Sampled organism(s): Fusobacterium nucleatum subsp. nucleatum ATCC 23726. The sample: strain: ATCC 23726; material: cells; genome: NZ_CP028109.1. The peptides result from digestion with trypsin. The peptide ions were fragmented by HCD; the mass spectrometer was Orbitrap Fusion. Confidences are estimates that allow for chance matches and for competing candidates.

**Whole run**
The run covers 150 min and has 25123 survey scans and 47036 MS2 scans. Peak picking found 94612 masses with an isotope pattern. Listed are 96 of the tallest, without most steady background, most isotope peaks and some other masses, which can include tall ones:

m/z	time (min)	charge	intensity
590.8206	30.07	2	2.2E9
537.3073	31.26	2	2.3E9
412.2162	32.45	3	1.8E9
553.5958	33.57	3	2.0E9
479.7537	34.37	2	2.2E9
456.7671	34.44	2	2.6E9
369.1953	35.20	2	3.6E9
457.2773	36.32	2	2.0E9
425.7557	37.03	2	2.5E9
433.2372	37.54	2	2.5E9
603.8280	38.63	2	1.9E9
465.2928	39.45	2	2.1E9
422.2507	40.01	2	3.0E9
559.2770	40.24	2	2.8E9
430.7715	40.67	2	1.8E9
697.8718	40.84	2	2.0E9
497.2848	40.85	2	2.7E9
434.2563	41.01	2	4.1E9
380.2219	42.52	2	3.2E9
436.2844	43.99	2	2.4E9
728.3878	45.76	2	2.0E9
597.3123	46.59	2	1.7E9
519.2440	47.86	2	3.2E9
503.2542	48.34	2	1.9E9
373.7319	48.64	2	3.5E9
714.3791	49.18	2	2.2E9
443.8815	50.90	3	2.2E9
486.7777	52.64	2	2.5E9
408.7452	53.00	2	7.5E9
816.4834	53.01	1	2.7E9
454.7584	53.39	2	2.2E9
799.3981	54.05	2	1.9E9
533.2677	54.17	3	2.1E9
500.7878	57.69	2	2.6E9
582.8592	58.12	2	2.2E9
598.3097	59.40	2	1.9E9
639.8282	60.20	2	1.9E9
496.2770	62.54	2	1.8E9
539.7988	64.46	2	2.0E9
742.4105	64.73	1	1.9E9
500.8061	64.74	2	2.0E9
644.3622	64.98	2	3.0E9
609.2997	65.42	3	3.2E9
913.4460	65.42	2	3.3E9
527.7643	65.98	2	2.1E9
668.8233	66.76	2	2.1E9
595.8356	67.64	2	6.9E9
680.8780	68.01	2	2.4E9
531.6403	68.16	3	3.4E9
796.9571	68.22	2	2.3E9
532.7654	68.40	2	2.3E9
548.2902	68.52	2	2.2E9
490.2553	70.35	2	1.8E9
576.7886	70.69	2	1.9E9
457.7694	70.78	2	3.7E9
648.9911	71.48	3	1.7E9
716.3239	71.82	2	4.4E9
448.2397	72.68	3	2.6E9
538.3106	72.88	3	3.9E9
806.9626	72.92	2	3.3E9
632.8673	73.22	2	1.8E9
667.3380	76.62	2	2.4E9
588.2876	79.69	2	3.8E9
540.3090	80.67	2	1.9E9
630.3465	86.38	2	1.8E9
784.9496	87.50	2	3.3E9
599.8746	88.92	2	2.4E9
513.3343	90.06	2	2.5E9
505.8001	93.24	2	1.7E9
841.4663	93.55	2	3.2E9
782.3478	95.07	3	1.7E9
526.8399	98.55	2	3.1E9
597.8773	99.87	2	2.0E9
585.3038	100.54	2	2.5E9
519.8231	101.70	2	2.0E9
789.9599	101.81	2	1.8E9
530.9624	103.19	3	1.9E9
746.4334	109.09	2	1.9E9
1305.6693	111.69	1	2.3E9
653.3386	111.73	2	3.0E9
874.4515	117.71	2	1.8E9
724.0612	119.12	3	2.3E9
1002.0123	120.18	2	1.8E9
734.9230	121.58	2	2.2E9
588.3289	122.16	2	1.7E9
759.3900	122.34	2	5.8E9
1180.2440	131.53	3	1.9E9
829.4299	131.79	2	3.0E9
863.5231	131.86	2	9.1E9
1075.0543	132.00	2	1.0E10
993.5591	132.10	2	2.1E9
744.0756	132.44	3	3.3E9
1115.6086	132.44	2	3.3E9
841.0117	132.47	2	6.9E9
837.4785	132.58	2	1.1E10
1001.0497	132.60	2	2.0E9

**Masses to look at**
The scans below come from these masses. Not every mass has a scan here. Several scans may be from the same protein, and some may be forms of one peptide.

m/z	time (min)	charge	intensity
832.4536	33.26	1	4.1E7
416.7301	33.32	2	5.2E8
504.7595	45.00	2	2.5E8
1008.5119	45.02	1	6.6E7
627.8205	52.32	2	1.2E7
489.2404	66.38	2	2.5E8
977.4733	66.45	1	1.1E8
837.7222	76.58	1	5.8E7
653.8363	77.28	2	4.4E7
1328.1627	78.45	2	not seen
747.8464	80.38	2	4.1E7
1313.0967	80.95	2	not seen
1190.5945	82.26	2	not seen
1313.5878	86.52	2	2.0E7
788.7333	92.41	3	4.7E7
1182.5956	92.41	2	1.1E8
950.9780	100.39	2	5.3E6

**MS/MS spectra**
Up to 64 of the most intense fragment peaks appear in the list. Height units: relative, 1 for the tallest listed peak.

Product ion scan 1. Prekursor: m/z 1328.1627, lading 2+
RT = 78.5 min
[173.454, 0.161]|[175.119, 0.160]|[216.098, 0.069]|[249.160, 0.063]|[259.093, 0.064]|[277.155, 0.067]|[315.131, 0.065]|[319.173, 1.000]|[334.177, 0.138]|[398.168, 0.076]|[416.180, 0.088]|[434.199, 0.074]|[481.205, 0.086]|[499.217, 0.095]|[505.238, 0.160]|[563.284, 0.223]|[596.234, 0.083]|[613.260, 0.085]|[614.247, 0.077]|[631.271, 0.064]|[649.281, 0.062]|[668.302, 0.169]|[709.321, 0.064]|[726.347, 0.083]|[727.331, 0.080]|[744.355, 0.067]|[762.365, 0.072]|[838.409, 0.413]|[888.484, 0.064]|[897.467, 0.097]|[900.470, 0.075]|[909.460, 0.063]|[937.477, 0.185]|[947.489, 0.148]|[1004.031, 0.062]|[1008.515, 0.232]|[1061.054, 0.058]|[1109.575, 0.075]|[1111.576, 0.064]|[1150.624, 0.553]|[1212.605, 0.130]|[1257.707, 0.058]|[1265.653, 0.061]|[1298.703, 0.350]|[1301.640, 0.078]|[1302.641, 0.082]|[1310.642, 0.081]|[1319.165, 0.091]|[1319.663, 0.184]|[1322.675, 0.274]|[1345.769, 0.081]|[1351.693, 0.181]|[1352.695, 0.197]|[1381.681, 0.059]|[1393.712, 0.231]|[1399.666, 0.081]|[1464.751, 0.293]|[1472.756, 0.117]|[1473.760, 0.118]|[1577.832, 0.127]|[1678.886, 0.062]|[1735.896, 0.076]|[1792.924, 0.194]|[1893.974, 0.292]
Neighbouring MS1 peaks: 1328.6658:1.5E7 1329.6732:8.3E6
ID: GSSTTTNITGGTIAAGDK(me)AVGLYADGSR (confidence 90%)
Identified fragments:
mz,ion
319.173,y(3)
1150.624,y(11)
838.409,y(8)
1464.751,y(15)
1893.974,y(20)
1322.675,y(13)
1008.515,y(10)
1393.712,y(14)
1792.924,y(19)
937.477,y(9)
1319.663,p-NH3^2
668.302,y(6)
175.119,y(1)
505.238,y(5)
947.489,y(20)^2
334.177,int GLY
1577.832,y(16)
1319.165,p-H2O^2
416.180,b(5)-H2O
1735.896,y(18)
900.470,b(20)-H2O^2
434.199,y(4)
762.365,b(8)
216.098,int TN
277.155,int LY
744.355,b(8)-H2O
315.131,b(4)-H2O
631.271,b(7)-H2O
1111.576,b(24)^2
249.160,int LY-CO
909.460,b(20)^2
1004.031,y(21)^2
1678.886,y(17)
649.281,b(7)
1265.653,y(12)
1061.054,y(22)^2

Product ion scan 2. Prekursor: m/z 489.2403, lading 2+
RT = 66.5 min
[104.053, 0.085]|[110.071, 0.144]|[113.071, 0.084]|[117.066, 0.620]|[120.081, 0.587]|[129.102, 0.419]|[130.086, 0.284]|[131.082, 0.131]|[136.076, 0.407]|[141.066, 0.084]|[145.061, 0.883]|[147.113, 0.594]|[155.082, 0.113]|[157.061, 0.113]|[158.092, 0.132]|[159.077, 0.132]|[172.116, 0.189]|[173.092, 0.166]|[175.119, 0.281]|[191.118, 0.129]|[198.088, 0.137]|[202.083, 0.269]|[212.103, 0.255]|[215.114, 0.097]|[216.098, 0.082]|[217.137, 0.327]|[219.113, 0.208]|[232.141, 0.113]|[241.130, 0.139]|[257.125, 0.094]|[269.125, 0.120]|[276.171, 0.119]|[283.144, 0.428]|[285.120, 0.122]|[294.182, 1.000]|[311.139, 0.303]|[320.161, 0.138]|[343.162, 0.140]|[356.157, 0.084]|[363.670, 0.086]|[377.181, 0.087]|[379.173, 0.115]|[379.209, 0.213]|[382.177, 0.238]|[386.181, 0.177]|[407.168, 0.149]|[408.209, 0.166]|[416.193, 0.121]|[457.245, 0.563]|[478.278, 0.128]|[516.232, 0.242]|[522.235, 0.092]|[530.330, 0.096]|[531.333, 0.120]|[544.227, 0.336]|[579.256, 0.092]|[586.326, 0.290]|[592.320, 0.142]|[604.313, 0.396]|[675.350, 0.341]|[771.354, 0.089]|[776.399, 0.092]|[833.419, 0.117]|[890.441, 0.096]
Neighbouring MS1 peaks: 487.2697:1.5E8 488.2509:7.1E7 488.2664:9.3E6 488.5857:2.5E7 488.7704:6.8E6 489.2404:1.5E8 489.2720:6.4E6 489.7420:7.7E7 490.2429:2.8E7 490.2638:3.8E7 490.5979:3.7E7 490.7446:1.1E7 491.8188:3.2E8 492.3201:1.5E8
ID: SGGTAFYFK (confidence 99%)
Identified fragments:
mz,ion
294.182,y(2)
145.061,b(2)
117.066,a(2)
147.113,y(1)
120.081,immonium F
457.245,y(3)
283.144,int FY-CO
129.102,y(1)-H2O
136.076,immonium Y
604.313,y(4)
675.350,y(5)
311.139,int FY
130.086,y(1)-NH3
202.083,b(3)
382.177,int AFY
219.113,int AF
173.092,int TA
408.209,y(7)-H2O^2
320.161,int TAF
198.088,int GGT-H2O
159.077,int GT
131.082,int GT-CO
191.118,int AF-CO
285.120,b(4)-H2O
276.171,y(2)-H2O
833.419,y(7)
155.082,int TA-H2O
890.441,y(8)
776.399,y(6)
377.181,int GTAF
141.066,int GT-H2O
356.157,b(5)-H2O
216.098,int GGT

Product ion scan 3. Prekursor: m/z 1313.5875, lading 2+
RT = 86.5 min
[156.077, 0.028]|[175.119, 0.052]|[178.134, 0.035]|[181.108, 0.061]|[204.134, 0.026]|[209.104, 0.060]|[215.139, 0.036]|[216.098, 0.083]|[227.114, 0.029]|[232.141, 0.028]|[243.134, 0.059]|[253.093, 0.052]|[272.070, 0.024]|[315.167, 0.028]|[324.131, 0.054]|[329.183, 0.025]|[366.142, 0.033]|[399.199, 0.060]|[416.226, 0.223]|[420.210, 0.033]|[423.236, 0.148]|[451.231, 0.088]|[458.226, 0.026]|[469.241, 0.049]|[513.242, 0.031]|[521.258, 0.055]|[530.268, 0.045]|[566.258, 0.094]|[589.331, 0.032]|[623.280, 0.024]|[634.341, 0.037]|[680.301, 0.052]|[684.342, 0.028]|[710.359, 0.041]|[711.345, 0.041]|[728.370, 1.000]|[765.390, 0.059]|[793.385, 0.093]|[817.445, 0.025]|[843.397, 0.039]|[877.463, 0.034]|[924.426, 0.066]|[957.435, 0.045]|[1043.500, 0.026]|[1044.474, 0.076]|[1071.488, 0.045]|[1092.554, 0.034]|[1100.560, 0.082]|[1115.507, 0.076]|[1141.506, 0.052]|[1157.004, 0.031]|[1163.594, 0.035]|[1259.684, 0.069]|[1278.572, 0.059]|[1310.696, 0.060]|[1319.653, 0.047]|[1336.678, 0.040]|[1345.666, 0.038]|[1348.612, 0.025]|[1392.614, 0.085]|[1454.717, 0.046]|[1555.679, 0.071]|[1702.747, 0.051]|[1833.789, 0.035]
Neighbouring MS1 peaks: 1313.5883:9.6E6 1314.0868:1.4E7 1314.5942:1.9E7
ID: LEAHN(deam)GGLMFYNYASNDPTNPSGR (confidence 99%)
Identified fragments:
mz,ion
728.370,y(7)
416.226,y(4)
423.236,a(4)
566.258,b(5)
793.385,b(8)
451.231,b(4)
1392.614,y(13)
216.098,int TN
1044.474,y(10)
1115.507,y(11)
1555.679,y(14)
924.426,b(9)
181.108,int AH-CO
399.199,y(4)-NH3
209.104,int AH
243.134,b(2)
1278.572,y(12)
765.390,a(8)
324.131,int AHN(deam)
253.093,int HN(deam)
680.301,b(7)
175.119,y(1)
1702.747,y(15)
1071.488,b(10)
530.268,y(5)
957.435,y(9)
710.359,y(7)-H2O
711.345,y(7)-NH3
843.397,y(8)
215.139,a(2)
1833.789,y(16)
1157.004,y(21)^2
513.242,y(5)-NH3
232.141,y(2)
1043.500,a(10)
1348.612,b(12)
623.280,b(6)

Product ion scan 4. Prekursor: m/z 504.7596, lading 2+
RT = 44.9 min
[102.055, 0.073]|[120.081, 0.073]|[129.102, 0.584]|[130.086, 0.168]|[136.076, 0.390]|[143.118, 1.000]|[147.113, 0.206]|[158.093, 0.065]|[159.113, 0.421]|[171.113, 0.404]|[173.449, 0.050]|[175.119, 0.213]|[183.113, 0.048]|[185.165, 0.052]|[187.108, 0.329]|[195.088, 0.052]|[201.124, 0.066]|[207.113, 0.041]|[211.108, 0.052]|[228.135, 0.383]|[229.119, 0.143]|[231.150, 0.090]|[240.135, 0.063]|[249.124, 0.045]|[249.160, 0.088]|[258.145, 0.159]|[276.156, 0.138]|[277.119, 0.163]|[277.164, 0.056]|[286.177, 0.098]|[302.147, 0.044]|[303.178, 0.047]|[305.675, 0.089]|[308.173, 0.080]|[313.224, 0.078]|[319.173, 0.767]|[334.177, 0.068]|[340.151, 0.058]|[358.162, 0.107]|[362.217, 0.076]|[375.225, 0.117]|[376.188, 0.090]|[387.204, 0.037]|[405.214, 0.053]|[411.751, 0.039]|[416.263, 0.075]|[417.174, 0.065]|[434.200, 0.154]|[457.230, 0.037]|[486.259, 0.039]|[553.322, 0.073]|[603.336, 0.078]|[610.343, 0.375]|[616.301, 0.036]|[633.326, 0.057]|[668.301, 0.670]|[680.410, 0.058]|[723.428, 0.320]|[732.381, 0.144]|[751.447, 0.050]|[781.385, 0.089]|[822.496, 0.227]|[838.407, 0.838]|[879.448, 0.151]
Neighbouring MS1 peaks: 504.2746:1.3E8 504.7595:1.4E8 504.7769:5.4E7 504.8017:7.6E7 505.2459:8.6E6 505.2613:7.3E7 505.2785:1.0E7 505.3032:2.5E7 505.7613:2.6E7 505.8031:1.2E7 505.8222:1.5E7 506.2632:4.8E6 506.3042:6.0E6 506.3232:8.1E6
Compared with scan 1, this peptide measures about 1646.81 Da lighter. The peaks in common include scan 1's y(1), y(3), y(4), y(6) and y(8).
ID: AVGLYADGSR (confidence 99%)
Identified fragments:
mz,ion
143.118,a(2)
838.407,y(8)
319.173,y(3)
668.301,y(6)
171.113,b(2)
136.076,immonium Y
228.135,b(3)
175.119,y(1)
434.200,y(4)
781.385,y(7)
334.177,int GLY
158.093,y(1)-NH3
417.174,y(4)-NH3
302.147,y(3)-NH3
Apparently also in the isolation window: KFEVEVEK [z=2] - y(1) 147.113, y(2) 276.156, y(3) 375.225, b(3) 405.214, y(5) 603.336, b(5) 633.326, y(6) 732.381, y(7) 879.448

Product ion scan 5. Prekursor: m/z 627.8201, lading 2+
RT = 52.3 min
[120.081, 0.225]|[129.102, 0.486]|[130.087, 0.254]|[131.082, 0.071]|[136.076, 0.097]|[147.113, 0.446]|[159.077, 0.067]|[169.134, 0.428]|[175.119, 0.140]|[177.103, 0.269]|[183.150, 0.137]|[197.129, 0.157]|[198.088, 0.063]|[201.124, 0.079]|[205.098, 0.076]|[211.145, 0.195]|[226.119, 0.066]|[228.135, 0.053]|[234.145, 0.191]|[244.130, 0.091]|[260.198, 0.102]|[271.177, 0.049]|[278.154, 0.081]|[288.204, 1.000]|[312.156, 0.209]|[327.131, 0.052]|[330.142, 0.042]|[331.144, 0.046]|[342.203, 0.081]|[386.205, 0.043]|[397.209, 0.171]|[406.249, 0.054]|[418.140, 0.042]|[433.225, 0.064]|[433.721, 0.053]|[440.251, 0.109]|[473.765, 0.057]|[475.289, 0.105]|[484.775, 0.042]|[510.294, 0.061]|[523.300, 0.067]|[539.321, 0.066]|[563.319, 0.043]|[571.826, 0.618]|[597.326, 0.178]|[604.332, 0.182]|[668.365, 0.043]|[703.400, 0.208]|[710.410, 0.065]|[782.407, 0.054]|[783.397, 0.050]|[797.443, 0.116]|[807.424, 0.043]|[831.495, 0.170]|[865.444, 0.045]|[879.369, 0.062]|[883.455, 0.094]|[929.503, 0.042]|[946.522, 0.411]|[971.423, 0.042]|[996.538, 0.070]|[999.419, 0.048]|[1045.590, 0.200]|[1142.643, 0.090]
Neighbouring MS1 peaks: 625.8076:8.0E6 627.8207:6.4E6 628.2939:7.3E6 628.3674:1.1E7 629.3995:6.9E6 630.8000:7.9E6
ID: ASGNQSISLYSK (confidence 99%)
Identified fragments:
mz,ion
129.102,y(1)-H2O
147.113,y(1)
130.087,y(1)-NH3
234.145,y(2)
597.326,y(5)
397.209,y(3)
797.443,y(7)
136.076,immonium Y
131.082,a(2)
159.077,b(2)
710.410,y(6)
198.088,b(3)-H2O
510.294,y(4)
330.142,b(4)
Apparently also in the isolation window: IPVDKVENTIK [z=2] - b(2) 211.145, y(2) 260.198, y(4) 475.289, y(5) 604.332, y(6) 703.400, y(7) 831.495, y(8) 946.522, b(9) 996.538, y(9) 1045.590, y(10) 1142.643

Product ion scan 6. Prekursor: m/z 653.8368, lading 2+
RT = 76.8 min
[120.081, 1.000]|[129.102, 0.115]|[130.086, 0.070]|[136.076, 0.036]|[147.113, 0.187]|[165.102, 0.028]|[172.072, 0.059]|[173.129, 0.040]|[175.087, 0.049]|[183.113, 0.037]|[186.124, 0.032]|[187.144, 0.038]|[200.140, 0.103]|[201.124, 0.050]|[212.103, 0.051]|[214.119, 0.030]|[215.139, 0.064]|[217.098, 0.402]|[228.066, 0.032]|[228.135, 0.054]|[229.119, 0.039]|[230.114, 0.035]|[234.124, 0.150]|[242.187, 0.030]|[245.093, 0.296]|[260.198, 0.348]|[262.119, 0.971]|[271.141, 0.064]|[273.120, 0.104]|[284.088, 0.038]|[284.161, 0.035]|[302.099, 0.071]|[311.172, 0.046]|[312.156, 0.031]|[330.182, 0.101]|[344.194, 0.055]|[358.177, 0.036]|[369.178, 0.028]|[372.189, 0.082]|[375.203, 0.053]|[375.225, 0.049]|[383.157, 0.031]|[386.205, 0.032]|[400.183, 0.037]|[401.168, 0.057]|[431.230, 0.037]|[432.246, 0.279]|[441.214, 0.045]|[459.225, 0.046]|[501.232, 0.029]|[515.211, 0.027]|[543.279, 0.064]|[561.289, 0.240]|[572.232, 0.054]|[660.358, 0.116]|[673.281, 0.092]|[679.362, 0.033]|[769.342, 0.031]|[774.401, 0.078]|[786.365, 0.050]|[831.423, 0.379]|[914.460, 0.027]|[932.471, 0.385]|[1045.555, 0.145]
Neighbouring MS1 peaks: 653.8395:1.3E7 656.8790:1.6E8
ID: FNLTGNVEGDIK (confidence 99%)
Identified fragments:
mz,ion
120.081,immonium F
262.119,b(2)
932.471,y(9)
831.423,y(8)
260.198,y(2)
245.093,b(2)-NH3
432.246,y(4)
561.289,y(5)
147.113,y(1)
234.124,a(2)
1045.555,y(10)
660.358,y(6)
129.102,y(1)-H2O
273.120,int TGN
200.140,int NL-CO
372.189,int TGNV
774.401,y(7)
302.099,int EGD
130.086,y(1)-NH3
271.141,int GNV
215.139,int LT
543.279,y(5)-H2O
172.072,int GN
401.168,int VEGD
228.135,int NL
375.203,b(3)
201.124,int VE-CO
375.225,y(3)
459.225,b(4)-NH3
229.119,int VE
284.088,int EGD-H2O
187.144,int LT-CO
400.183,int GNVE
358.177,b(3)-NH3
386.205,int NLTG
186.124,int NV-CO
214.119,int NV
242.187,y(2)-H2O
914.460,y(9)-H2O

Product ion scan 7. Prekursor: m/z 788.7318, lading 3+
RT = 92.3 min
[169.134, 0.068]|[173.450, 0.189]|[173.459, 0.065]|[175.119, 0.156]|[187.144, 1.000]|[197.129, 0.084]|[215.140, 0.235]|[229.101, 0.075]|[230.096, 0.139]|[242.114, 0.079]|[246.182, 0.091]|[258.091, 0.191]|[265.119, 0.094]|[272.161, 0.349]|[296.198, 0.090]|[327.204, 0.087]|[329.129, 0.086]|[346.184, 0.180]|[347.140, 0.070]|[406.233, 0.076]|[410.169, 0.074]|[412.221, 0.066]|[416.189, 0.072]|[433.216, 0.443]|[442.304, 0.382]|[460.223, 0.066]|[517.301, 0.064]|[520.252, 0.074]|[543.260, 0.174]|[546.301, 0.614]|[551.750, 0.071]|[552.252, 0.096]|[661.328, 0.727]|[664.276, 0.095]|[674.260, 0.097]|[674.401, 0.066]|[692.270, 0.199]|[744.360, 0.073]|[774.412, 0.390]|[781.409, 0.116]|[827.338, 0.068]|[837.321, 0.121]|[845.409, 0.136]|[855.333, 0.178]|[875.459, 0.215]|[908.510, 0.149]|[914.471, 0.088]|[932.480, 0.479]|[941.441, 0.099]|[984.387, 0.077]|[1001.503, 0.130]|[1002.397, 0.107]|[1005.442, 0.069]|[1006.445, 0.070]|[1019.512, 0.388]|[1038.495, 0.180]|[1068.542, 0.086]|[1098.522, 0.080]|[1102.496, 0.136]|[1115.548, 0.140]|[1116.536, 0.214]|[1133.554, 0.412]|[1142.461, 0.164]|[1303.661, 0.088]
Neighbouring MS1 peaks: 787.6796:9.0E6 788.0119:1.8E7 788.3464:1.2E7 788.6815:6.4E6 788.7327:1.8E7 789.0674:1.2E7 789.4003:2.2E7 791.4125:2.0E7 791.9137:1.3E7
ID: TIGMSALQGTTGLNSGTIDLSGNR (confidence 99%)
Identified fragments:
mz,ion
187.144,a(2)
661.328,y(6)
546.301,y(5)
932.480,y(9)
433.216,y(4)
1133.554,y(11)
774.412,y(7)
1019.512,y(10)
272.161,b(3)
215.140,b(2)
875.459,y(8)
1116.536,y(11)-NH3
346.184,y(3)
543.260,b(6)-H2O
175.119,y(1)
1115.548,y(11)-H2O
1001.503,y(10)-H2O
1303.661,y(13)
914.471,y(9)-H2O
197.129,b(2)-H2O
416.189,y(4)-NH3
347.140,int GMSA

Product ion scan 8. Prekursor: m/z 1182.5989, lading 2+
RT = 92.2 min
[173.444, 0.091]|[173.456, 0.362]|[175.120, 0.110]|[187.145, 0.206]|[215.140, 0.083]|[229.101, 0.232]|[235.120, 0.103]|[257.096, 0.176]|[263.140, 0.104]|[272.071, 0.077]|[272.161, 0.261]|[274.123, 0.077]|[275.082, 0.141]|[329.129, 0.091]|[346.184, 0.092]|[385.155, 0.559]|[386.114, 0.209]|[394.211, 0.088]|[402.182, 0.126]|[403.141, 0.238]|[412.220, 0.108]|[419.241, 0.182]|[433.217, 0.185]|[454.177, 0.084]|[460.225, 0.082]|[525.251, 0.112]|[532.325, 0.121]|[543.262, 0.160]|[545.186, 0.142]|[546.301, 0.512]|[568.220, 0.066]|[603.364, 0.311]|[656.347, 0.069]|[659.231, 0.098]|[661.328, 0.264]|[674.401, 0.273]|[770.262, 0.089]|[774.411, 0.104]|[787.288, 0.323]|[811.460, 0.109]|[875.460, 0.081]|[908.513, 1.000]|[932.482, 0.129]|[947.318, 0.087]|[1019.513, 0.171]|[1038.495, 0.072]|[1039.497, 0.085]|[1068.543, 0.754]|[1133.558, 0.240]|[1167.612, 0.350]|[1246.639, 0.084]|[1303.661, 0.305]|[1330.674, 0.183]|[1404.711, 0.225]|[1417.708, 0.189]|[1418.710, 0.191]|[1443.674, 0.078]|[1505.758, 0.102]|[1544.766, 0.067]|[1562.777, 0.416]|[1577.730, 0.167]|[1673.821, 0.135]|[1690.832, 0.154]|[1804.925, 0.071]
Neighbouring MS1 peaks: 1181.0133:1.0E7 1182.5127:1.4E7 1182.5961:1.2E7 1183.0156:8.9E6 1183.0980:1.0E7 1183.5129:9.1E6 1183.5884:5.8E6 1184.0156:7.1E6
The same neutral mass as scan 7, in a different charge state and at about the same time. The peaks in common include that scan's y(5), y(6), y(7), y(8), y(9), y(10), y(11) and y(13).
ID: TIGMSALQGTTGLNSGTIDLSGNR (confidence 99%)
Identified fragments:
mz,ion
546.301,y(5)
1562.777,y(16)
1303.661,y(13)
661.328,y(6)
272.161,b(3)
1133.558,y(11)
1404.711,y(14)
187.145,a(2)
433.217,y(4)
1019.513,y(10)
543.262,b(6)-H2O
1690.832,y(17)
1673.821,y(17)-NH3
932.482,y(9)
175.120,y(1)
774.411,y(7)
1505.758,y(15)
346.184,y(3)
1246.639,y(12)
215.140,b(2)
875.460,y(8)
656.347,b(7)-H2O
1544.766,y(16)-H2O

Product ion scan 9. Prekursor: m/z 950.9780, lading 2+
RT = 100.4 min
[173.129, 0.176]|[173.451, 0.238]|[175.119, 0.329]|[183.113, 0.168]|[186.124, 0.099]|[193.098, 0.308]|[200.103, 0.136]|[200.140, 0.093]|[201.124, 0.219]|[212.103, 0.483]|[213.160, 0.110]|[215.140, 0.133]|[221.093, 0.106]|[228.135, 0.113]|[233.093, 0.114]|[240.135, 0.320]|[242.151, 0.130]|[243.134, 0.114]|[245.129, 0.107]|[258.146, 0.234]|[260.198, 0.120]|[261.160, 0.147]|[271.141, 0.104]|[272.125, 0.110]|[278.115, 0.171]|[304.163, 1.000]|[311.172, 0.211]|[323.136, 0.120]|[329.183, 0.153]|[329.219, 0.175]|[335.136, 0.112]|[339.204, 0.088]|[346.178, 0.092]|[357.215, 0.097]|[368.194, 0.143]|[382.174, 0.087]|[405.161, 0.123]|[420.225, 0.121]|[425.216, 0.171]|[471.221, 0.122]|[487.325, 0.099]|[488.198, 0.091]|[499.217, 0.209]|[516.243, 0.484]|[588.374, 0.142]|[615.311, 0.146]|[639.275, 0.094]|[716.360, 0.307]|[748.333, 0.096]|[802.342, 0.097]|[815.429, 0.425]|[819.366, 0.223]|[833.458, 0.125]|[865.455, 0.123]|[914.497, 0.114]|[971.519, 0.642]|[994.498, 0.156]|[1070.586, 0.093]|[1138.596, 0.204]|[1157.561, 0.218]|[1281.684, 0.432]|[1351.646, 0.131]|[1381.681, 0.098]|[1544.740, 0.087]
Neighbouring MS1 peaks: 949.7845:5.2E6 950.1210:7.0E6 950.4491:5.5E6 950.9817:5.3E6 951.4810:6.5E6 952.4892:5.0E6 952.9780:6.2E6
ID: VTGVYNEGTFNMTGGLLK (confidence 99%)
Identified fragments:
mz,ion
240.135,b(3)-H2O
258.146,b(3)
201.124,b(2)
1138.596,y(11)
173.129,a(2)
329.219,a(4)
183.113,b(2)-H2O
329.183,int TGGL
588.374,y(6)
833.458,y(8)
260.198,y(2)
228.135,int GGL
487.325,y(5)
1381.681,y(13)
357.215,b(4)
339.204,b(4)-H2O
1544.740,y(14)
Apparently also in the isolation window: AGAAEAANYPFC(cam)TIEPNVGVVTVPDER [z=3] - y(1) 175.119, b(3) 200.103, b(4) 271.141, y(2) 304.163, b(6) 471.221, y(4) 516.243, y(5) 615.311, y(6) 716.360, y(7) 815.429, b(9) 819.366, y(8) 914.497, y(9) 971.519, y(10) 1070.586, y(12) 1281.684

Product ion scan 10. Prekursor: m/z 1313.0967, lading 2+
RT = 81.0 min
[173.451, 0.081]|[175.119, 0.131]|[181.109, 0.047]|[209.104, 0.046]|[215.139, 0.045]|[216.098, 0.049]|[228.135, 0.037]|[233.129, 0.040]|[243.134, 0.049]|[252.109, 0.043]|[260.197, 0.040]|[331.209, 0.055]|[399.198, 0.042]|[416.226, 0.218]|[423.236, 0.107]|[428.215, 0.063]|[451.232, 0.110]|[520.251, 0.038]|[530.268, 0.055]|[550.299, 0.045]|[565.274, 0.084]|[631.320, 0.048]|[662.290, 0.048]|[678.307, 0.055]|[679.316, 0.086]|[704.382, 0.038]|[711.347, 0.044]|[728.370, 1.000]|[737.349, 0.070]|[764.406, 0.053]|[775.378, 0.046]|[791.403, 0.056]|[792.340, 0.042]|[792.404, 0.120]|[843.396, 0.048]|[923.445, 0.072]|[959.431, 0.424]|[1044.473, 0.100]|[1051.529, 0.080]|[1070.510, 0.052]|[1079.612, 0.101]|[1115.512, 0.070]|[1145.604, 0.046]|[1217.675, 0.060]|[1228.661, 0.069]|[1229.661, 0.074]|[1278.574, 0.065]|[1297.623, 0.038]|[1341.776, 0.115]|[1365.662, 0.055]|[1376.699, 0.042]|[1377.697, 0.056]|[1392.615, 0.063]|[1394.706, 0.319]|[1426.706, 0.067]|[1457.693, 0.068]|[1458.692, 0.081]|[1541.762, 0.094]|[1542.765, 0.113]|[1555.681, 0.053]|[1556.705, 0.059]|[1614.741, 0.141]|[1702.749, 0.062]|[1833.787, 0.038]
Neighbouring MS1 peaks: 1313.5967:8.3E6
Against scan 3, the neutral mass is about 0.98 Da lighter. The peaks in common include that scan's y(8), y(10), y(11), y(12), y(13), y(14), y(15) and y(16). Moved by the same mass: that scan's b(5) to 565.274, b(7) to 679.316, b(8) to 792.404, b(9) to 923.445, b(10) to 1070.510.
ID: LEAHNGGLMFYNYASNDPTNPSGR (confidence 99%)
Identified fragments:
mz,ion
728.370,y(7)
416.226,y(4)
175.119,y(1)
792.404,b(8)
451.232,b(4)
423.236,a(4)
1044.473,y(10)
679.316,b(7)
565.274,b(5)
923.445,b(9)
1115.512,y(11)
1278.574,y(12)
1392.615,y(13)
1702.749,y(15)
530.268,y(5)
1555.681,y(14)
764.406,a(8)
1070.510,b(10)
216.098,int TN
243.134,b(2)
631.320,y(6)
843.396,y(8)
662.290,b(7)-NH3
181.109,int AH-CO
775.378,b(8)-NH3
209.104,int AH
215.139,a(2)
711.347,y(7)-NH3
252.109,int HN
399.198,y(4)-NH3
1833.787,y(16)
228.135,int GGL

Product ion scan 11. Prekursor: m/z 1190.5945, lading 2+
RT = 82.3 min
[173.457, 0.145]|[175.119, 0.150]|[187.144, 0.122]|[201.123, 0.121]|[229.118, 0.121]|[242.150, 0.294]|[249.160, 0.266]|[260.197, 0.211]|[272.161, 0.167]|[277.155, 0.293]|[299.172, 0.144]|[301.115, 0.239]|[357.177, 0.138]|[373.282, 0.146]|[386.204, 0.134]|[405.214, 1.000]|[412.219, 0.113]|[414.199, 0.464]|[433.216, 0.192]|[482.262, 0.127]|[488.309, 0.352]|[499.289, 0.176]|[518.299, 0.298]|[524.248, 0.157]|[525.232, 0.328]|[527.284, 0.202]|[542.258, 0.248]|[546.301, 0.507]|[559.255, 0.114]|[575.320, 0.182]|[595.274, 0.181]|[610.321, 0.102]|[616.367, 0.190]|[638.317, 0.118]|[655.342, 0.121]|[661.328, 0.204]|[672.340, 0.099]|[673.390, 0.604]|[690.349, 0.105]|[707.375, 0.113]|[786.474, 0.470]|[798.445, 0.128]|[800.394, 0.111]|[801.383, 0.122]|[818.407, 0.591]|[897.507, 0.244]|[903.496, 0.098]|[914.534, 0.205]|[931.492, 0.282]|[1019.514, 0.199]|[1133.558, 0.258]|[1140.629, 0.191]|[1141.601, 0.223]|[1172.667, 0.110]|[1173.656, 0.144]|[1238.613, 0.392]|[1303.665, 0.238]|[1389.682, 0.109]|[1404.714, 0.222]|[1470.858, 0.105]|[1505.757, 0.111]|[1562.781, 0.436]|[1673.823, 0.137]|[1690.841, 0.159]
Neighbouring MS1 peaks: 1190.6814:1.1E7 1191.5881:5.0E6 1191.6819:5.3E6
Compared with scan 8, the neutral mass is about 15.99 Da heavier. Shared peaks include that scan's y(6), y(10), y(11), y(13), y(14), y(15), y(16) and y(17).
ID: TIGM(ox)SALQGTTGLNSGTIDLSGNR (confidence 99%)
Identified fragments:
mz,ion
818.407,b(8)
546.301,y(5)
1562.781,y(16)
1133.558,y(11)
1303.665,y(13)
1404.714,y(14)
661.328,y(6)
1019.514,y(10)
433.216,y(4)
272.161,b(3)
1690.841,y(17)
175.119,y(1)
299.172,int LQG
1673.823,y(17)-NH3
386.204,int TGLN
187.144,a(2)
801.383,b(8)-NH3
559.255,b(6)-H2O
800.394,b(8)-H2O
1505.757,y(15)
690.349,b(7)
672.340,b(7)-H2O

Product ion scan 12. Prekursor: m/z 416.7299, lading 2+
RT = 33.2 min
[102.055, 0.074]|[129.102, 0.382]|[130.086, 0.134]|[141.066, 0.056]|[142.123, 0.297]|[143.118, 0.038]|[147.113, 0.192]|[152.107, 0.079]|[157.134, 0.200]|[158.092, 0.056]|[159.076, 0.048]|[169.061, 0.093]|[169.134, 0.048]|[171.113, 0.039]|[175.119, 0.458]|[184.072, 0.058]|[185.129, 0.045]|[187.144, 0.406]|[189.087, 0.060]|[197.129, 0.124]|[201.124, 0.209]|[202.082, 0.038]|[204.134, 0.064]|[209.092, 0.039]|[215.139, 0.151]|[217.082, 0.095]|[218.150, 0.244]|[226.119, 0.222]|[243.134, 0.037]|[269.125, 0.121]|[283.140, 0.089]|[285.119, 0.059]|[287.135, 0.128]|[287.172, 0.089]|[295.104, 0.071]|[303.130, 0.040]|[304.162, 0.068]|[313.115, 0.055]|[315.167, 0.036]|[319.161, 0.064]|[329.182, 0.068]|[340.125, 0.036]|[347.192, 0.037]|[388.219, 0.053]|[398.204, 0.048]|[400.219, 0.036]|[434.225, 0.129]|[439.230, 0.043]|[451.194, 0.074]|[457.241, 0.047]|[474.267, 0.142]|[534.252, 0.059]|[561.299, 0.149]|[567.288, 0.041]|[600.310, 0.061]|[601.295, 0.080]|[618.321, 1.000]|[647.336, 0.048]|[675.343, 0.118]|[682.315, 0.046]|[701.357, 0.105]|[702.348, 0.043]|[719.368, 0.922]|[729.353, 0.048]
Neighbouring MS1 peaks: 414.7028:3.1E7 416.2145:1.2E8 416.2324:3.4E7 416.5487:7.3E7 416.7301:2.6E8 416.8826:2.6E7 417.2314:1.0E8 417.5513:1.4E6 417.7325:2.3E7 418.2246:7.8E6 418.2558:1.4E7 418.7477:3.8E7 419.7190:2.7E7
ID: ITGSGLER (confidence 98%)
Identified fragments:
mz,ion
618.321,y(6)
719.368,y(7)
175.119,y(1)
187.144,a(2)
215.139,b(2)
561.299,y(5)
474.267,y(4)
287.135,y(2)-NH3
197.129,b(2)-H2O
701.357,y(7)-H2O
601.295,y(6)-NH3
102.055,immonium E
304.162,y(2)
600.310,y(6)-H2O
184.072,int GSG-H2O
158.092,y(1)-NH3
141.066,int TG-H2O
159.076,int TG
398.204,b(5)-H2O
457.241,y(4)-NH3
702.348,y(7)-NH3
303.130,int TGSG
171.113,int GL
143.118,int GL-CO
202.082,int GSG
243.134,int LE
315.167,int GSGL
400.219,y(3)-NH3

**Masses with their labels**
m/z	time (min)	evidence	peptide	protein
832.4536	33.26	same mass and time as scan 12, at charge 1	ITGSGLER	Autotransporter beta-domain protein (D5RDJ8)
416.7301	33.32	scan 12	ITGSGLER	Autotransporter beta-domain protein (D5RDJ8)
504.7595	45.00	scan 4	AVGLYADGSR	Autotransporter beta-domain protein (D5RDJ8)
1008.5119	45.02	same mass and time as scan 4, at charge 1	AVGLYADGSR	Autotransporter beta-domain protein (D5RDJ8)
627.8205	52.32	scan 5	ASGNQSISLYSK	Autotransporter beta-domain protein (D5RDJ8)
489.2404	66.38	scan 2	SGGTAFYFK	Autotransporter beta-domain protein (D5RDJ8)
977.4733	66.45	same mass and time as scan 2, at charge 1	SGGTAFYFK	Autotransporter beta-domain protein (D5RDJ8)
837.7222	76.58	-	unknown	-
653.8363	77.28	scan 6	FNLTGNVEGDIK	Autotransporter beta-domain protein (D5RDJ8)
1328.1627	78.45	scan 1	GSSTTTNITGGTIAAGDK(me)AVGLYADGSR	Autotransporter beta-domain protein (D5RDJ8)
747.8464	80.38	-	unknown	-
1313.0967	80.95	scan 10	LEAHNGGLMFYNYASNDPTNPSGR	Autotransporter beta-domain protein (D5RDJ8)
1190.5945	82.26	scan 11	TIGM(ox)SALQGTTGLNSGTIDLSGNR	Autotransporter beta-domain protein (D5RDJ8)
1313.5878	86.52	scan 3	LEAHN(deam)GGLMFYNYASNDPTNPSGR	Autotransporter beta-domain protein (D5RDJ8)
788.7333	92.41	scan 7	TIGMSALQGTTGLNSGTIDLSGNR	Autotransporter beta-domain protein (D5RDJ8)
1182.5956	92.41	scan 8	TIGMSALQGTTGLNSGTIDLSGNR	Autotransporter beta-domain protein (D5RDJ8)
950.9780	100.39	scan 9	VTGVYNEGTFNMTGGLLK	Autotransporter beta-domain protein (D5RDJ8)

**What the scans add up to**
- Scans 1, 2, 3, 4, 5, 6, 7, 8, 9, 10, 11 and 12: 9 peptides of Autotransporter beta-domain protein (HMPREF0397_1283, D5RDJ8). These scans cover residues 766-855 and 864-908 of its 2368 residues.